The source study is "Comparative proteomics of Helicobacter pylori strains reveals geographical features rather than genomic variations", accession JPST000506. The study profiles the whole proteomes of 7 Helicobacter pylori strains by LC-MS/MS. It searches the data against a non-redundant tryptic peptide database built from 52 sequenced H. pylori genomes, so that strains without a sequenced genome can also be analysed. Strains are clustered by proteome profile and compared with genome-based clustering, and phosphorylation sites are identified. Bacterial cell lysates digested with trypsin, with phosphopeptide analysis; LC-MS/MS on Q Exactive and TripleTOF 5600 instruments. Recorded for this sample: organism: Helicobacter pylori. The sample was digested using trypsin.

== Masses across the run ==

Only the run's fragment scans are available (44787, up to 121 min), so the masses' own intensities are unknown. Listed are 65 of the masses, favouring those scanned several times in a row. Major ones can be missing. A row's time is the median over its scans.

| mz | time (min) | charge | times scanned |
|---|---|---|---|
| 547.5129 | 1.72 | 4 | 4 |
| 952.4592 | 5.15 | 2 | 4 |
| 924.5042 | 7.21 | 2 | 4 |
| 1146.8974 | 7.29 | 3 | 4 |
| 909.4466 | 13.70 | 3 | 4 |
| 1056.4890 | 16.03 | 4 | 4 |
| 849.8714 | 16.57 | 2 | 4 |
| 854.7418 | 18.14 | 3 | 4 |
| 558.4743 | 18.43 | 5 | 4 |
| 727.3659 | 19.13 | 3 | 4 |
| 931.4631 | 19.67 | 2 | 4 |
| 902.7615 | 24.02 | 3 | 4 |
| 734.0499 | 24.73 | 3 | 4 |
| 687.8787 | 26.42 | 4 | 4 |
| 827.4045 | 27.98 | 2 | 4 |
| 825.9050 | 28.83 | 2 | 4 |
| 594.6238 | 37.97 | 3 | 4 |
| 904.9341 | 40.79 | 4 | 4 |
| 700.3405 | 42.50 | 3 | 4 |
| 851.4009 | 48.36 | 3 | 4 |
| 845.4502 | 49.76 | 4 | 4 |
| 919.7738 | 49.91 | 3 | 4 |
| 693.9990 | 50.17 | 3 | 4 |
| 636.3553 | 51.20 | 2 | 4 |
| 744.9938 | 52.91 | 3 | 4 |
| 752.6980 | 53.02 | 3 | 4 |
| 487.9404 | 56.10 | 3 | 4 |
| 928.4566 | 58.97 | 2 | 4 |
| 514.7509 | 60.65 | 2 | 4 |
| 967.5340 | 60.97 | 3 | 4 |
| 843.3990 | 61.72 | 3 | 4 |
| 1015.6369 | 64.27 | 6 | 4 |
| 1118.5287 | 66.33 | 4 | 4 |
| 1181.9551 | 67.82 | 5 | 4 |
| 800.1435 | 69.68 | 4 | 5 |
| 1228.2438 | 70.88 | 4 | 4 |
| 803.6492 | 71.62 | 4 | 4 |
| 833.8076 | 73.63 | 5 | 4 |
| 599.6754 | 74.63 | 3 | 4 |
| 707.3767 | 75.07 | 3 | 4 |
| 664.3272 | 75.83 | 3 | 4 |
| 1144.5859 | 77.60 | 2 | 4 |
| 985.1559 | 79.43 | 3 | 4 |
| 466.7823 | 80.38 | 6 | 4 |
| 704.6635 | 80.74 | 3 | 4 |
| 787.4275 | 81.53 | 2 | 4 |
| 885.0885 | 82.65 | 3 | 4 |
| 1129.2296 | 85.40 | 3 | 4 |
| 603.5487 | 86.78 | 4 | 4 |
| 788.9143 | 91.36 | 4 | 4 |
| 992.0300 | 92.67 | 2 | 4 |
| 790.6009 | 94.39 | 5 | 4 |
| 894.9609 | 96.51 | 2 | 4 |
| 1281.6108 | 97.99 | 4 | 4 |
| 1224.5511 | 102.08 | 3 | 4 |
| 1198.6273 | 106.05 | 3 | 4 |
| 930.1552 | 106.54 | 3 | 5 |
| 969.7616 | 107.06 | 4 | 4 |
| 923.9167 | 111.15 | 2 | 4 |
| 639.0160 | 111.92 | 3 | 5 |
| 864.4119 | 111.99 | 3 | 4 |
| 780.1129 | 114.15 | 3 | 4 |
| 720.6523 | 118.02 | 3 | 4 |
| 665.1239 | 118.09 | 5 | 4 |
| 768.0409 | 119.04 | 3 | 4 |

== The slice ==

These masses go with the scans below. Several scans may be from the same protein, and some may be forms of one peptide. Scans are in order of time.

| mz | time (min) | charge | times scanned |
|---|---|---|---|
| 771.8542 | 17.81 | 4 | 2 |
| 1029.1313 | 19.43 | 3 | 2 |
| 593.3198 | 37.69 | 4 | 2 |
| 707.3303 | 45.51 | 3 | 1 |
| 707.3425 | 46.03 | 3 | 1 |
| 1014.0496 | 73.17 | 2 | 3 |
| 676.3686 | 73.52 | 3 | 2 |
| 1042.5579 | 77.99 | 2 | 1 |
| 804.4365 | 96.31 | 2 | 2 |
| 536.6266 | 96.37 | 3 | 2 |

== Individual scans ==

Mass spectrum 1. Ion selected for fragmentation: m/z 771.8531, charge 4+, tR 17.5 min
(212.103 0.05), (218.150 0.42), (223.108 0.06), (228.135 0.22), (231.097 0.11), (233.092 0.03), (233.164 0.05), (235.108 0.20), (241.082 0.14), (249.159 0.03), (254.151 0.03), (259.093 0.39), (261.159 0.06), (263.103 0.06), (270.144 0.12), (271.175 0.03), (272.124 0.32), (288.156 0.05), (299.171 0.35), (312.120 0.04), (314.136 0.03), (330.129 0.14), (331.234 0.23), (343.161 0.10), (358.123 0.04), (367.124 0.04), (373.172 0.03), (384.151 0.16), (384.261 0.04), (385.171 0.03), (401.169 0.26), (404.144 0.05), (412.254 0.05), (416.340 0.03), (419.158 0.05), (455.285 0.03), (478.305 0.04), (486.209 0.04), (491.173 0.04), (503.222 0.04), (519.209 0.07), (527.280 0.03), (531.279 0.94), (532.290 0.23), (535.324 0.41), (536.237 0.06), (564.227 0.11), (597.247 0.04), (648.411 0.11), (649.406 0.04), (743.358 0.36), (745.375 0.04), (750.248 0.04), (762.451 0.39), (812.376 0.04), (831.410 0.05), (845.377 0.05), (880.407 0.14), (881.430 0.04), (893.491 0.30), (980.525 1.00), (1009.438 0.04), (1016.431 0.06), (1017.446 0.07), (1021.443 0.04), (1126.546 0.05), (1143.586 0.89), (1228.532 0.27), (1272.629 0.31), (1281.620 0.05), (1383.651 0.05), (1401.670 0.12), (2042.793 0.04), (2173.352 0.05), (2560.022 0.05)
Peaks accounted for: 218.15 -> y2 +AK, 531.28 -> y5 +PSE, 743.36 -> y7 +PD, 880.41 -> y8 +H, 1017.45 -> y9 +H, 299.17 -> b3 +ALN, 412.25 -> b4 +I, 527.28 -> b5 +D, 271.18 -> a3, 384.26 -> a4, 270.14 -> internal SSL-H2O, 288.16 -> internal SSL, 314.14 -> internal PSE, 343.16 -> internal NID, 384.15 -> internal PDGN, 385.17 -> internal PSEA, 597.25 -> internal PDPSEA, 532.29 -> y5 iso1
Possible peptides:
#1 ALNIDFSSLYSDPDGNFPNHHPDPSEAK | fair, 75%
#2 ALNIDFSSLYSDPNGDFPNHHPDPSEAK | speculative, 5%
#3 other | speculative, 20%
More than one peptide fits the precursor and some of the fragments.
From: Phosphomannomutase/phosphoglucomutase (F7218_03775, A0A7K1P058) (or a close relative), if the peptide is right

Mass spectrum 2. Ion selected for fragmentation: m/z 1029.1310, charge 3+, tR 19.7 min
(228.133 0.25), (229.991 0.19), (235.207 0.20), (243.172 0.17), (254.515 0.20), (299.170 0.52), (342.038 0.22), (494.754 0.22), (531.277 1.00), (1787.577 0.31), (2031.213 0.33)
Peaks accounted for: 531.28 -> y5, 299.17 -> b3 +ALN, 228.13 -> internal LN
Possible peptides:
#1 ALNIDFSSLYSDPDGDFPNHHPDPSEAK | tentative, 60%
#2 other | tentative, 40%
From: Phosphomannomutase/phosphoglucomutase (F7218_03775, A0A7K1P058) (or a close relative), if the peptide is right

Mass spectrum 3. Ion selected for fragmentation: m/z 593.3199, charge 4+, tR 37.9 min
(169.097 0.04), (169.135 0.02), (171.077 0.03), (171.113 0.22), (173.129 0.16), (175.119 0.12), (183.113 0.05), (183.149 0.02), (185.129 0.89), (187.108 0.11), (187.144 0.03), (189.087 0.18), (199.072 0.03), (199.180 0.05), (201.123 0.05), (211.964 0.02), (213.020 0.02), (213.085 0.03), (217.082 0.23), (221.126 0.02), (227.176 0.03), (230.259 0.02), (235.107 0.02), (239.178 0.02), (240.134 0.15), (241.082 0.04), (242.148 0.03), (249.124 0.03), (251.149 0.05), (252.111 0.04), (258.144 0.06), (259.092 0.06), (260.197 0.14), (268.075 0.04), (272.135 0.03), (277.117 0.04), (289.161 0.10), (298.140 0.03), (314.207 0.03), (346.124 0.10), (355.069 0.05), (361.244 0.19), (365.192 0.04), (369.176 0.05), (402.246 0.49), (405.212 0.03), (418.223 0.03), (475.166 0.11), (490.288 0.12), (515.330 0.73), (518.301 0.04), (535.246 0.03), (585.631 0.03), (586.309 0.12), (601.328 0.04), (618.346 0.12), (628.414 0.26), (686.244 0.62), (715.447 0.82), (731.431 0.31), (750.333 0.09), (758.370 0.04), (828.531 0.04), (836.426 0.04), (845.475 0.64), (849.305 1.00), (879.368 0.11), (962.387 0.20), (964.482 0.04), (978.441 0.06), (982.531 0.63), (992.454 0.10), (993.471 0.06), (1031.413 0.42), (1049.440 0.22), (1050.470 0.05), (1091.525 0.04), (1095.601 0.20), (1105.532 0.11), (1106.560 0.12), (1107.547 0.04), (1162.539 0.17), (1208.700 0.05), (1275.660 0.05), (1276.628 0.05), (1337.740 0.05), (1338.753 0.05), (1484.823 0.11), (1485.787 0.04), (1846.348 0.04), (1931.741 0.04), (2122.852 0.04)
Peaks accounted for: 260.20 -> y2 +LK, 361.24 -> y3 +T, 490.29 -> y4 +E, 618.35 -> y5 +Q, 731.43 -> y6 +L, 845.48 -> y7 +N, 982.53 -> y8 +H, 1208.70 -> y10 +II, 1337.74 -> y11 +E, 1484.82 -> y12 +F, 185.13 -> b2 +IA, 1275.66 -> b11, 601.33 -> y5-NH3, 240.13 -> internal AVS-H2O, 258.14 -> internal AVS, 346.12 -> internal SEE, 365.19 -> internal IHN, 405.21 -> internal EKF, 475.17 -> internal SEEE, 518.30 -> internal KFEI, 1338.75 -> y11 iso1
Possible peptides:
#1 IAVSEEEKFEIIHNLQETLK | firm, 99%
From: Phosphomannomutase/phosphoglucomutase (F7218_03775, A0A7K1P058)

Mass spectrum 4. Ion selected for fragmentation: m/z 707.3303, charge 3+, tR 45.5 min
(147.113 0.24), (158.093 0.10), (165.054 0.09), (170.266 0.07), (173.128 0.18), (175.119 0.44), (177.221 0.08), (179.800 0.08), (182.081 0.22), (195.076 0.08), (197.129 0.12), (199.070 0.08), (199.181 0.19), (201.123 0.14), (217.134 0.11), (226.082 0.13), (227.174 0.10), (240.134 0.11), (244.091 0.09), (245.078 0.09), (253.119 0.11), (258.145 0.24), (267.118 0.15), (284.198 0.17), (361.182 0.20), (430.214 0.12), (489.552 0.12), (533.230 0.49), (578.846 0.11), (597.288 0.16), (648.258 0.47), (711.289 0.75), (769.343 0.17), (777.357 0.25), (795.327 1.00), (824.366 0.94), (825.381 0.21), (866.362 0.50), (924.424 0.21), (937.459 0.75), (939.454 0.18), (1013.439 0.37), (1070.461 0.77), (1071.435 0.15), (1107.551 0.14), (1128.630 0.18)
Peaks accounted for: 175.12 -> y1 +R, 361.18 -> y3 +AD, 533.23 -> y5 +GD, 267.12 -> y5^2+, 648.26 -> y6 +D, 795.33 -> y7 +F, 866.36 -> y8 +A, 1013.44 -> y9 +F, 1070.46 -> y10 +G, 711.29 -> b6, 824.37 -> b7 +I, 937.46 -> b8 +L, 1107.55 -> b10 +IG, 158.09 -> y1-NH3, 199.18 -> internal IL-CO, 226.08 -> internal EN-H2O, 227.17 -> internal IL, 244.09 -> internal EN, 284.20 -> internal LIG, 825.38 -> b7 iso1
Possible peptides:
#1 HMQENAILIGFAFDGDADR | good, 90%
From: Phosphomannomutase/phosphoglucomutase (F7218_03775, A0A7K1P058)

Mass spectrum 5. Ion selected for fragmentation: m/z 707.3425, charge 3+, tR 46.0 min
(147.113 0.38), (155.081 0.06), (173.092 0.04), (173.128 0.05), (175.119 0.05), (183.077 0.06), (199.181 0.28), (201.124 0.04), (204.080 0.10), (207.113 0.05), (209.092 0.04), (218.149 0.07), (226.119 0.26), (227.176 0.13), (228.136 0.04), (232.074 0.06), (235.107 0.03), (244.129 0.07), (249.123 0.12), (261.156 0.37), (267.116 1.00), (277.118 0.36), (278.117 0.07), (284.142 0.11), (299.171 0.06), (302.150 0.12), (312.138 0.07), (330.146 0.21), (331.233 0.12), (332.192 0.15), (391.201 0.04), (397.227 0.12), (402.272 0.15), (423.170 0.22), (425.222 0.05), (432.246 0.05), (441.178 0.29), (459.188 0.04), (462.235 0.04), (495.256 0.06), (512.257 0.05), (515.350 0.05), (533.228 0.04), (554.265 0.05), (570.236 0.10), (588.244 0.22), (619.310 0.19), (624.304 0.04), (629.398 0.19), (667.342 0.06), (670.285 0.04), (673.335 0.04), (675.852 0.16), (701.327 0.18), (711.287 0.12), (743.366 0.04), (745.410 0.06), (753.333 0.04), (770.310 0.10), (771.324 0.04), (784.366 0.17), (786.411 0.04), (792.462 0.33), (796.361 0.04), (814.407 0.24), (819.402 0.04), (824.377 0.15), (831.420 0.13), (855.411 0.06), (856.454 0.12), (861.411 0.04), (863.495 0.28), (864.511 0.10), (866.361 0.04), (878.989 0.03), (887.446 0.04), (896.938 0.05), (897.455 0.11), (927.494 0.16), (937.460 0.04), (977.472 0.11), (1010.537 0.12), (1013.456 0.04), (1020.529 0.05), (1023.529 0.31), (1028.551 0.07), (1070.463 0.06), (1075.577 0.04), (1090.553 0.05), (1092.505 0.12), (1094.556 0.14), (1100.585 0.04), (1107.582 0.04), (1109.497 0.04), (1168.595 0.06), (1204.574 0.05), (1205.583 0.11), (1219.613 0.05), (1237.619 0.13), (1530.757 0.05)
Peaks accounted for: 175.12 -> y1 +R, 533.23 -> y5, 267.12 -> y5^2+, 866.36 -> y8 +AFD, 1013.46 -> y9 +F, 1070.46 -> y10 +G, 711.29 -> b6, 824.38 -> b7 +I, 937.46 -> b8 +L, 1107.58 -> b10 +IG, 554.27 -> b10^2+, 459.19 -> y4-NH3, 1090.55 -> b10-NH3, 1237.62 -> b11-NH3, 619.31 -> b11-NH3^2+, 814.41 -> b15-NH3^2+, 701.33 -> precursor-H2O^3+, 299.17 -> internal NAI
Possible peptides:
#1 HMQENAILIGFAFDGDADR | tentative, 40%
#2 other | tentative, 60%
From: Phosphomannomutase/phosphoglucomutase (F7218_03775, A0A7K1P058), if the peptide is right

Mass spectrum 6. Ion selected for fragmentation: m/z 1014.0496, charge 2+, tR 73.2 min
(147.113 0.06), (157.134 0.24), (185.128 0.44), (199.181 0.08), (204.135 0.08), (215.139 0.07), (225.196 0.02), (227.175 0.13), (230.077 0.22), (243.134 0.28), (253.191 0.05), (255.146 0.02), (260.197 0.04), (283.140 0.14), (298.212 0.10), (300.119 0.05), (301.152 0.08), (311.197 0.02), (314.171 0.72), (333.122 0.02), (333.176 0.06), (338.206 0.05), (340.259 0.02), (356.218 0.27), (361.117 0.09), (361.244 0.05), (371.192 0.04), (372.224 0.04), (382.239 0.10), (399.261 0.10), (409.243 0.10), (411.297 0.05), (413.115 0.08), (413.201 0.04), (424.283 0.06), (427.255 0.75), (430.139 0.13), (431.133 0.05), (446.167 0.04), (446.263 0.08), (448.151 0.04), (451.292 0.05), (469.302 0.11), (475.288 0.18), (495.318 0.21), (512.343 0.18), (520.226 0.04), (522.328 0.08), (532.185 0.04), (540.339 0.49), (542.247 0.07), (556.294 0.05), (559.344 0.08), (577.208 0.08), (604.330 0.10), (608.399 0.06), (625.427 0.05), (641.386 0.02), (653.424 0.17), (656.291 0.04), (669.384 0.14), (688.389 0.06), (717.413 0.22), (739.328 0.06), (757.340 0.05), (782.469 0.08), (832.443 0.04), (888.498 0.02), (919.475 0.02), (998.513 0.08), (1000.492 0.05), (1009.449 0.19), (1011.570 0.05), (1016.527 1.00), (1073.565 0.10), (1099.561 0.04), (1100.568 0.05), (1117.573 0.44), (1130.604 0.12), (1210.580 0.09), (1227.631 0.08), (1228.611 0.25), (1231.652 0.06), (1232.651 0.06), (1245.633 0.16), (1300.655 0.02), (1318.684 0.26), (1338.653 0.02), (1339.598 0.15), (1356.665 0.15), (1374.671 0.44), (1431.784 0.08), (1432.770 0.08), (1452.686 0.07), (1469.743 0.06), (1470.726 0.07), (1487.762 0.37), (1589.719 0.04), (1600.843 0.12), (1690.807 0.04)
Peaks accounted for: 147.11 -> y1 +K, 260.20 -> y2 +I, 361.24 -> y3 +T, 475.29 -> y4 +N, 604.33 -> y5 +E, 717.41 -> y6 +L, 832.44 -> y7 +D, 919.48 -> y8 +S, 1016.53 -> y9 +P, 1117.57 -> y10 +T, 1245.63 -> y11 +Q, 1374.67 -> y12 +E, 1487.76 -> y13 +L, 1600.84 -> y14 +L, 185.13 -> b2 +AL, 314.17 -> b3 +E, 427.26 -> b4 +L, 540.34 -> b5 +L, 653.42 -> b6 +L, 782.47 -> b7 +E, 1011.57 -> b9 +QT, 998.51 -> y9-H2O, 1099.56 -> y10-H2O, 1227.63 -> y11-H2O, 1228.61 -> y11-NH3, 1356.67 -> y12-H2O, 1469.74 -> y13-H2O, 1470.73 -> y13-NH3, 409.24 -> b4-H2O, 522.33 -> b5-H2O, 157.13 -> a2, 399.26 -> a4, 512.34 -> a5, 625.43 -> a6, 199.18 -> internal LL-CO, 215.14 -> internal TI, 227.18 -> internal LL, 243.13 -> internal LE, 300.12 -> internal PSD, 338.21 -> internal LEL-H2O, 340.26 -> internal LLL, 356.22 -> internal LEL, 371.19 -> internal LEQ, 413.20 -> internal PSDL, 469.30 -> internal LELL, 542.25 -> internal PSDLE, 656.29 -> internal PSDLEN, 1100.57 -> y10-H2O iso1
Possible peptides:
#1 ALELLLEQTPSDLENTIK | firm, 99%
From: Phosphomannomutase/phosphoglucomutase (F7218_03775, A0A7K1P058)

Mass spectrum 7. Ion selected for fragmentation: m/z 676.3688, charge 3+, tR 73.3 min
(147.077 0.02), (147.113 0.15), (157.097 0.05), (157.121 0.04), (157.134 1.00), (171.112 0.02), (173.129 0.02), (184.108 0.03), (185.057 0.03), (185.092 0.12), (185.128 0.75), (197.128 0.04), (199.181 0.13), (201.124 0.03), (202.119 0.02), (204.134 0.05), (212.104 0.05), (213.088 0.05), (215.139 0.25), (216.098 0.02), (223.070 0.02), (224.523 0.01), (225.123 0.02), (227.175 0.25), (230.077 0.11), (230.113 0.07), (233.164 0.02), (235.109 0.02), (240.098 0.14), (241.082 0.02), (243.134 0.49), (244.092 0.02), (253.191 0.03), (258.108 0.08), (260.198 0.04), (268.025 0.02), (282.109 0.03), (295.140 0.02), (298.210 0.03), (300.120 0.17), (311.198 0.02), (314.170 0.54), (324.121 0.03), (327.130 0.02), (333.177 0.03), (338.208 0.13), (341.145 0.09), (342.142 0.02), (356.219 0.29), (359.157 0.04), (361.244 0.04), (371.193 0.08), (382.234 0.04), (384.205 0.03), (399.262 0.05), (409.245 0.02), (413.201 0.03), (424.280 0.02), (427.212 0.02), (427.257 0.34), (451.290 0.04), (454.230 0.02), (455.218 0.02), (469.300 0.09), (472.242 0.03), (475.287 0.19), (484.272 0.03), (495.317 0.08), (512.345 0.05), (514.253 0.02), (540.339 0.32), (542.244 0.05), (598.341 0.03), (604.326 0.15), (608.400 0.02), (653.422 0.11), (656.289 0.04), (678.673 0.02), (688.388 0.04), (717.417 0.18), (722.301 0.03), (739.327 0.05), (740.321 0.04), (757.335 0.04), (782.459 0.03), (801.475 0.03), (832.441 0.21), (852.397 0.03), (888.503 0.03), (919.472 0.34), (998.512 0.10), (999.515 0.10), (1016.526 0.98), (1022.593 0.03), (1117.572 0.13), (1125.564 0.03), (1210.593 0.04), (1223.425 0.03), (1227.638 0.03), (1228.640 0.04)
The same neutral mass as scan 6, in a different charge state and at about the same time. Shared peaks include scan 6's y3, y4, y5, y6, y7, y8, y9 and y10.
Peaks accounted for: 147.11 -> y1 +K, 260.20 -> y2 +I, 361.24 -> y3 +T, 475.29 -> y4 +N, 604.33 -> y5 +E, 717.42 -> y6 +L, 832.44 -> y7 +D, 919.47 -> y8 +S, 1016.53 -> y9 +P, 1117.57 -> y10 +T, 185.13 -> b2 +AL, 314.17 -> b3 +E, 427.26 -> b4 +L, 540.34 -> b5 +L, 653.42 -> b6 +L, 782.46 -> b7 +E, 998.51 -> y9-H2O, 409.25 -> b4-H2O, 157.13 -> a2, 399.26 -> a4, 512.35 -> a5, 157.10 -> internal PS-CO, 185.09 -> internal PS, 197.13 -> internal TI-H2O, 199.18 -> internal LL-CO, 202.12 -> internal QT-CO, 212.10 -> internal QT-H2O, 215.14 -> internal TI, 216.10 -> internal NT, 225.12 -> internal LE-H2O, 227.18 -> internal LL, 230.11 -> internal QT, 240.10 -> internal EQ-H2O, 243.13 -> internal LE, 244.09 -> internal EN, 258.11 -> internal EQ, 282.11 -> internal PSD-H2O, 300.12 -> internal PSD, 338.21 -> internal LEL-H2O, 341.15 -> internal EQT-H2O, 356.22 -> internal LEL, 359.16 -> internal EQT, 371.19 -> internal LEQ, 413.20 -> internal PSDL, 469.30 -> internal LELL, 472.24 -> internal LEQT, 484.27 -> internal LLEQ, 542.24 -> internal PSDLE, 656.29 -> internal PSDLEN, 999.52 -> y9-H2O iso1
Possible peptides:
#1 ALELLLEQTPSDLENTIK | firm, 99%
From: Phosphomannomutase/phosphoglucomutase (F7218_03775, A0A7K1P058)

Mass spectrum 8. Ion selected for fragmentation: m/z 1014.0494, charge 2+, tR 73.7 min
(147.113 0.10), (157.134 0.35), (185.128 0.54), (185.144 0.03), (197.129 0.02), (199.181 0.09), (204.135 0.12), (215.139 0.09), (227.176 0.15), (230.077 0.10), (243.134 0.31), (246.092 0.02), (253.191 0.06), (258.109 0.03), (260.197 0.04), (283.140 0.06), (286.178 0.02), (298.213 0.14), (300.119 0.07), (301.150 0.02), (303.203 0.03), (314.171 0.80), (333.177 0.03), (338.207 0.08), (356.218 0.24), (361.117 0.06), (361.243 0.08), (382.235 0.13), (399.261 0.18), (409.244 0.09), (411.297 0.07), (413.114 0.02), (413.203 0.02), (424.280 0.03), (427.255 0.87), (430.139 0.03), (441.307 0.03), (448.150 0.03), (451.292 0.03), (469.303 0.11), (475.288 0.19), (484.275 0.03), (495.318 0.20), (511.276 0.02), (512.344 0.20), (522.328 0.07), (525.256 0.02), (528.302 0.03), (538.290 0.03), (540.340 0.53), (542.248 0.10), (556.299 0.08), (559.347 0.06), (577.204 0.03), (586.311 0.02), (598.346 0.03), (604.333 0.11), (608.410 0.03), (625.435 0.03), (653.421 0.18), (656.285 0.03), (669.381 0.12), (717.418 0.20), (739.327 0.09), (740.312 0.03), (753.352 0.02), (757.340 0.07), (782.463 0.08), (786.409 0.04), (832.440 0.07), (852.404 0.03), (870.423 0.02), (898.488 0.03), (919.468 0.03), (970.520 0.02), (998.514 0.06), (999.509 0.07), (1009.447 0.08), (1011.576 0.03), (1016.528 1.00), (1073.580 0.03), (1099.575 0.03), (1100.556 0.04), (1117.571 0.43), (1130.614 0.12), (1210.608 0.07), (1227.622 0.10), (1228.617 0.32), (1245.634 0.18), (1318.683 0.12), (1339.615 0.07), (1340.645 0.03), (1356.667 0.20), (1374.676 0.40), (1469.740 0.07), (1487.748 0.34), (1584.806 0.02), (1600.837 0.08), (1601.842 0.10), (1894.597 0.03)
Same neutral mass as scan 7, at another charge and at about the same time. Recurring here: that scan's y3, y4, y5, y6, y7, y8, y9 and y10.
Peaks accounted for: 147.11 -> y1 +K, 260.20 -> y2 +I, 361.24 -> y3 +T, 475.29 -> y4 +N, 604.33 -> y5 +E, 717.42 -> y6 +L, 832.44 -> y7 +D, 919.47 -> y8 +S, 1016.53 -> y9 +P, 1117.57 -> y10 +T, 1245.63 -> y11 +Q, 1374.68 -> y12 +E, 1487.75 -> y13 +L, 1600.84 -> y14 +L, 185.13 -> b2 +AL, 314.17 -> b3 +E, 427.26 -> b4 +L, 540.34 -> b5 +L, 653.42 -> b6 +L, 782.46 -> b7 +E, 1011.58 -> b9 +QT, 998.51 -> y9-H2O, 999.51 -> y9-NH3, 1099.58 -> y10-H2O, 1100.56 -> y10-NH3, 1227.62 -> y11-H2O, 1228.62 -> y11-NH3, 1356.67 -> y12-H2O, 1469.74 -> y13-H2O, 409.24 -> b4-H2O, 522.33 -> b5-H2O, 157.13 -> a2, 286.18 -> a3, 399.26 -> a4, 512.34 -> a5, 625.44 -> a6, 197.13 -> internal TI-H2O, 199.18 -> internal LL-CO, 215.14 -> internal TI, 227.18 -> internal LL, 243.13 -> internal LE, 258.11 -> internal EQ, 300.12 -> internal PSD, 338.21 -> internal LEL-H2O, 356.22 -> internal LEL, 413.20 -> internal PSDL, 469.30 -> internal LELL, 484.28 -> internal LLEQ, 542.25 -> internal PSDLE, 656.29 -> internal PSDLEN, 1601.84 -> y14 iso1
Possible peptides:
#1 ALELLLEQTPSDLENTIK | firm, 99%
From: Phosphomannomutase/phosphoglucomutase (F7218_03775, A0A7K1P058)

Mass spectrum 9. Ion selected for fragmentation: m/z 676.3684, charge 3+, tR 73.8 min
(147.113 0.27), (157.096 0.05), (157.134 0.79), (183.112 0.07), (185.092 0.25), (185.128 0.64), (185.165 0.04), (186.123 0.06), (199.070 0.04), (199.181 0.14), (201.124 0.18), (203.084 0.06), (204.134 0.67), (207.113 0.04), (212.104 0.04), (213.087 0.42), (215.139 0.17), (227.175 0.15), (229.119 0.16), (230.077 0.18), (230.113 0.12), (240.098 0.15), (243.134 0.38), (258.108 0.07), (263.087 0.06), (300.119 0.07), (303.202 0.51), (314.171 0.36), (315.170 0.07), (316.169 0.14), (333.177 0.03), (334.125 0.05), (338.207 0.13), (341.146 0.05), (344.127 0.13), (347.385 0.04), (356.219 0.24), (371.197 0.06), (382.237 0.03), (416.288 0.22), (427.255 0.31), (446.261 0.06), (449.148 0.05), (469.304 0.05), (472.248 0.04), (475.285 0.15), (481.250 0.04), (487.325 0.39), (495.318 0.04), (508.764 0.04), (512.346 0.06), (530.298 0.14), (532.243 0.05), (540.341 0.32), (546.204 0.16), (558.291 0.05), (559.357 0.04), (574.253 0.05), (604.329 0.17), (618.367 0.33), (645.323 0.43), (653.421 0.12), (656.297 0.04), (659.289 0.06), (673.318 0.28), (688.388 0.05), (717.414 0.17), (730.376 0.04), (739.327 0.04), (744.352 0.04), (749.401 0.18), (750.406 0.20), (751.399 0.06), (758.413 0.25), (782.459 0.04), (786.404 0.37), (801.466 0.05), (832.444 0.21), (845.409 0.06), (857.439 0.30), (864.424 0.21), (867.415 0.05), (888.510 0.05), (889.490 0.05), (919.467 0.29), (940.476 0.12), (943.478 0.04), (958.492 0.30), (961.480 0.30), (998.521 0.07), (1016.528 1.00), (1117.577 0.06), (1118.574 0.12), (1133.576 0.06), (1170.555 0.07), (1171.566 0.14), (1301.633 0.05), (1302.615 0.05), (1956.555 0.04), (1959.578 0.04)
Same neutral mass as scan 8, in a different charge state and at about the same time. Recurring here: that scan's y1, y4, y5, y6, y7, y8, y9 and y10.
Peaks accounted for: 147.11 -> y1 +K, 475.29 -> y4 +NTI, 604.33 -> y5 +E, 717.41 -> y6 +L, 832.44 -> y7 +D, 919.47 -> y8 +S, 1016.53 -> y9 +P, 508.76 -> y9^2+, 1117.58 -> y10 +T, 185.13 -> b2 +AL, 314.17 -> b3 +E, 427.26 -> b4 +L, 540.34 -> b5 +L, 653.42 -> b6 +L, 782.46 -> b7 +E, 998.52 -> y9-H2O, 157.13 -> a2, 512.35 -> a5, 300.12 -> internal PSD, 338.21 -> internal LEL-H2O, 356.22 -> internal LEL, 371.20 -> internal LEQ, 469.30 -> internal LELL, 656.30 -> internal PSDLEN, 315.17 -> b3 iso1
Possible peptides:
#1 ALELLLEQTPSDLENTIK | firm, 99%
From: Phosphomannomutase/phosphoglucomutase (F7218_03775, A0A7K1P058)

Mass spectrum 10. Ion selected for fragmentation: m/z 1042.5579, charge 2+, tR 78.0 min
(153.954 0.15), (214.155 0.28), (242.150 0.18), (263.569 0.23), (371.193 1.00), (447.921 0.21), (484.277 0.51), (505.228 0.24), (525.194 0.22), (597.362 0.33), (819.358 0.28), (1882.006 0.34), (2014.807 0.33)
Peaks accounted for: 242.15 -> b2 +(+57.02)-AL, 371.19 -> b3 +E, 484.28 -> b4 +L, 597.36 -> b5 +L, 214.16 -> a2
Possible peptides:
#1 (+57.02)-ALELLLEQTPSDLENTIK | tentative, 40%
#2 other | tentative, 60%
From: Phosphomannomutase/phosphoglucomutase (F7218_03775, A0A7K1P058), if the peptide is right

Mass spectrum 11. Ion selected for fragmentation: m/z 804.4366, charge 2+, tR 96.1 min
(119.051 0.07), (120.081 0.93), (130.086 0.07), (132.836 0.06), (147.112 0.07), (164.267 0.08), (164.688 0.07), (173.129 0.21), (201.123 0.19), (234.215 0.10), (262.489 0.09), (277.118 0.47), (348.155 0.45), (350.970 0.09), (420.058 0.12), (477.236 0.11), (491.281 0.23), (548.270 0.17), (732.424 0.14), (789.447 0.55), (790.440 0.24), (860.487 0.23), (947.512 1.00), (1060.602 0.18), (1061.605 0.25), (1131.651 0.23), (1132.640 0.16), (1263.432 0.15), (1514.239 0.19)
Peaks accounted for: 147.11 -> y1 +K, 491.28 -> y5, 732.42 -> y7 +LQ, 789.45 -> y8 +G, 860.49 -> y9 +A, 947.51 -> y10 +S, 1060.60 -> y11 +L, 1131.65 -> y12 +A, 201.12 -> b2 +SL, 477.24 -> b4 +FE, 548.27 -> b5 +A, 130.09 -> y1-NH3, 173.13 -> a2, 277.12 -> internal FE, 348.16 -> internal FEA, 120.08 -> imm. F, 790.44 -> y8 iso1, 1132.64 -> y12 iso1
Possible peptides:
#1 SLFEALSAGLQSSGLK | firm, 99%
From: Phosphomannomutase/phosphoglucomutase (F7218_03775, A0A7K1P058)

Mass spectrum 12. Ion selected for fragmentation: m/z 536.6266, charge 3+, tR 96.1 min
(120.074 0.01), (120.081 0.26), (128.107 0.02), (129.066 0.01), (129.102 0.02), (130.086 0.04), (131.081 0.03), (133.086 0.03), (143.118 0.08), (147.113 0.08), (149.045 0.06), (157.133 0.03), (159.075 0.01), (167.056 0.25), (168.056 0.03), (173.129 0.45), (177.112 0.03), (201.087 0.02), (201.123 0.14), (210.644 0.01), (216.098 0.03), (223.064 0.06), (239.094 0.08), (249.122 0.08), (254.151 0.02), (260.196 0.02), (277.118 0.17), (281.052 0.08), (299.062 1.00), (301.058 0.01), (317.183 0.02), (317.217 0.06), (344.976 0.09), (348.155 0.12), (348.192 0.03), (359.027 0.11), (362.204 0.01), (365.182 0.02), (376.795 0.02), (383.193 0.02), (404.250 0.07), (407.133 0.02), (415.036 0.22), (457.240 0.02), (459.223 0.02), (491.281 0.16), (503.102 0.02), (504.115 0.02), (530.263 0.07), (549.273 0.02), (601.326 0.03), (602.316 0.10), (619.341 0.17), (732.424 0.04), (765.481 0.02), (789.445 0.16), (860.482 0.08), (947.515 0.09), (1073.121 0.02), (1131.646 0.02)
Same neutral mass as scan 11, in a different charge state and at about the same time. The peaks in common include that scan's b2, y1, y5, y7, y8, y9, y10 and y12.
Peaks accounted for: 147.11 -> y1 +K, 260.20 -> y2 +L, 317.22 -> y3 +G, 404.25 -> y4 +S, 491.28 -> y5 +S, 619.34 -> y6 +Q, 732.42 -> y7 +L, 789.45 -> y8 +G, 860.48 -> y9 +A, 947.52 -> y10 +S, 1131.65 -> y12 +AL, 201.12 -> b2 +SL, 348.19 -> b3 +F, 129.10 -> y1-H2O, 130.09 -> y1-NH3, 601.33 -> y6-H2O, 602.32 -> y6-NH3, 459.22 -> b4-H2O, 530.26 -> b5-H2O, 173.13 -> a2, 129.07 -> internal AG, 131.08 -> internal SA-CO, 159.08 -> internal SA, 201.09 -> internal EA, 216.10 -> internal QS, 249.12 -> internal FE-CO, 277.12 -> internal FE, 348.16 -> internal FEA, 120.08 -> imm. F
Possible peptides:
#1 SLFEALSAGLQSSGLK | firm, 99%
From: Phosphomannomutase/phosphoglucomutase (F7218_03775, A0A7K1P058)

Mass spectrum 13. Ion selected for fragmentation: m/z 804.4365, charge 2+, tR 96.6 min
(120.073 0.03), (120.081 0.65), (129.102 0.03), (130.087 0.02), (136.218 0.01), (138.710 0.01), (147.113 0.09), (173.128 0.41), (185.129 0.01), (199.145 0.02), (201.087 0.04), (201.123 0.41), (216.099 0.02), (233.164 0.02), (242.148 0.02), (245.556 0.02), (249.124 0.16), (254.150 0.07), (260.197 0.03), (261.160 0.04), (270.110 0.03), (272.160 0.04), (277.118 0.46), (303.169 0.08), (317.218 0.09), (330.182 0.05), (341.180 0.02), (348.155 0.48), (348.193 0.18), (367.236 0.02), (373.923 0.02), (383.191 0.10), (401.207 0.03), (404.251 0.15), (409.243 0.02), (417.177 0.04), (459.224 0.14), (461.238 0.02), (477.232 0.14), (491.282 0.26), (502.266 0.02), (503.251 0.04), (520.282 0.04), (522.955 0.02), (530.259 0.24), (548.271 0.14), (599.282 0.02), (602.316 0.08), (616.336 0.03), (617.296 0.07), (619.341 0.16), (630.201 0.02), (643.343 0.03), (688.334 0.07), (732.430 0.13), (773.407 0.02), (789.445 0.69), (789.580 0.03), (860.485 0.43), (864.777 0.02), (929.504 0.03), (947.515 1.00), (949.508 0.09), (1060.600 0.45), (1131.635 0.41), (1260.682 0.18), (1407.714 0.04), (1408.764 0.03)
The same precursor as scan 11. The peaks in common include scan 11's y1, y5, y7, y8, y9, y10, y11 and y12.
Peaks accounted for: 147.11 -> y1 +K, 260.20 -> y2 +L, 317.22 -> y3 +G, 404.25 -> y4 +S, 491.28 -> y5 +S, 619.34 -> y6 +Q, 732.43 -> y7 +L, 789.45 -> y8 +G, 860.49 -> y9 +A, 947.52 -> y10 +S, 1060.60 -> y11 +L, 1131.64 -> y12 +A, 1260.68 -> y13 +E, 201.12 -> b2 +SL, 348.19 -> b3 +F, 477.23 -> b4 +E, 548.27 -> b5 +A, 129.10 -> y1-H2O, 130.09 -> y1-NH3, 602.32 -> y6-NH3, 929.50 -> y10-H2O, 330.18 -> b3-H2O, 459.22 -> b4-H2O, 530.26 -> b5-H2O, 643.34 -> b6-H2O, 173.13 -> a2, 520.28 -> a5, 185.13 -> internal AL, 201.09 -> internal EA, 216.10 -> internal QS, 233.16 -> internal LF-CO, 242.15 -> internal LQ, 249.12 -> internal FE-CO, 254.15 -> internal ALS-H2O, 261.16 -> internal LF, 272.16 -> internal ALS, 277.12 -> internal FE, 348.16 -> internal FEA, 401.21 -> internal EALS, 461.24 -> internal LFEA, 120.08 -> imm. F
Possible peptides:
#1 SLFEALSAGLQSSGLK | firm, 99%
From: Phosphomannomutase/phosphoglucomutase (F7218_03775, A0A7K1P058)

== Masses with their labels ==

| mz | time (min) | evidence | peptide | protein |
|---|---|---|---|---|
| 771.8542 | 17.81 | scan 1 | ALNIDFSSLYSDPDGNFPNHHPDPSEAK (uncertain) | Phosphomannomutase/phosphoglucomutase (A0A7K1P058) (or a close relative), if the peptide is right |
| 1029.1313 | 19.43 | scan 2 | ALNIDFSSLYSDPDGDFPNHHPDPSEAK (uncertain) | Phosphomannomutase/phosphoglucomutase (A0A7K1P058) (or a close relative), if the peptide is right |
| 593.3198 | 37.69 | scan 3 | IAVSEEEKFEIIHNLQETLK | Phosphomannomutase/phosphoglucomutase (A0A7K1P058) |
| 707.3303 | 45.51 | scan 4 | HMQENAILIGFAFDGDADR | Phosphomannomutase/phosphoglucomutase (A0A7K1P058) |
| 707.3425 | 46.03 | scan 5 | HMQENAILIGFAFDGDADR (only a guess) | Phosphomannomutase/phosphoglucomutase (A0A7K1P058), if the peptide is right |
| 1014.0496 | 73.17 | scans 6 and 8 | ALELLLEQTPSDLENTIK | Phosphomannomutase/phosphoglucomutase (A0A7K1P058) |
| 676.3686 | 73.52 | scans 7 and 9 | ALELLLEQTPSDLENTIK | Phosphomannomutase/phosphoglucomutase (A0A7K1P058) |
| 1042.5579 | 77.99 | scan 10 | (+57.02)-ALELLLEQTPSDLENTIK (only a guess) | Phosphomannomutase/phosphoglucomutase (A0A7K1P058), if the peptide is right |
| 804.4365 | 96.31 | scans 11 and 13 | SLFEALSAGLQSSGLK | Phosphomannomutase/phosphoglucomutase (A0A7K1P058) |
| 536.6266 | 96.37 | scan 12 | SLFEALSAGLQSSGLK | Phosphomannomutase/phosphoglucomutase (A0A7K1P058) |

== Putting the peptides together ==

- Scans 3, 4, 6, 7, 8, 9, 11, 12 and 13: 4 peptides of Phosphomannomutase/phosphoglucomutase (F7218_03775, A0A7K1P058). These scans cover residues 54-69, 228-246, 346-363 and 376-395 of its 458 residues. Scans 1, 2, 5 and 10 may belong here too.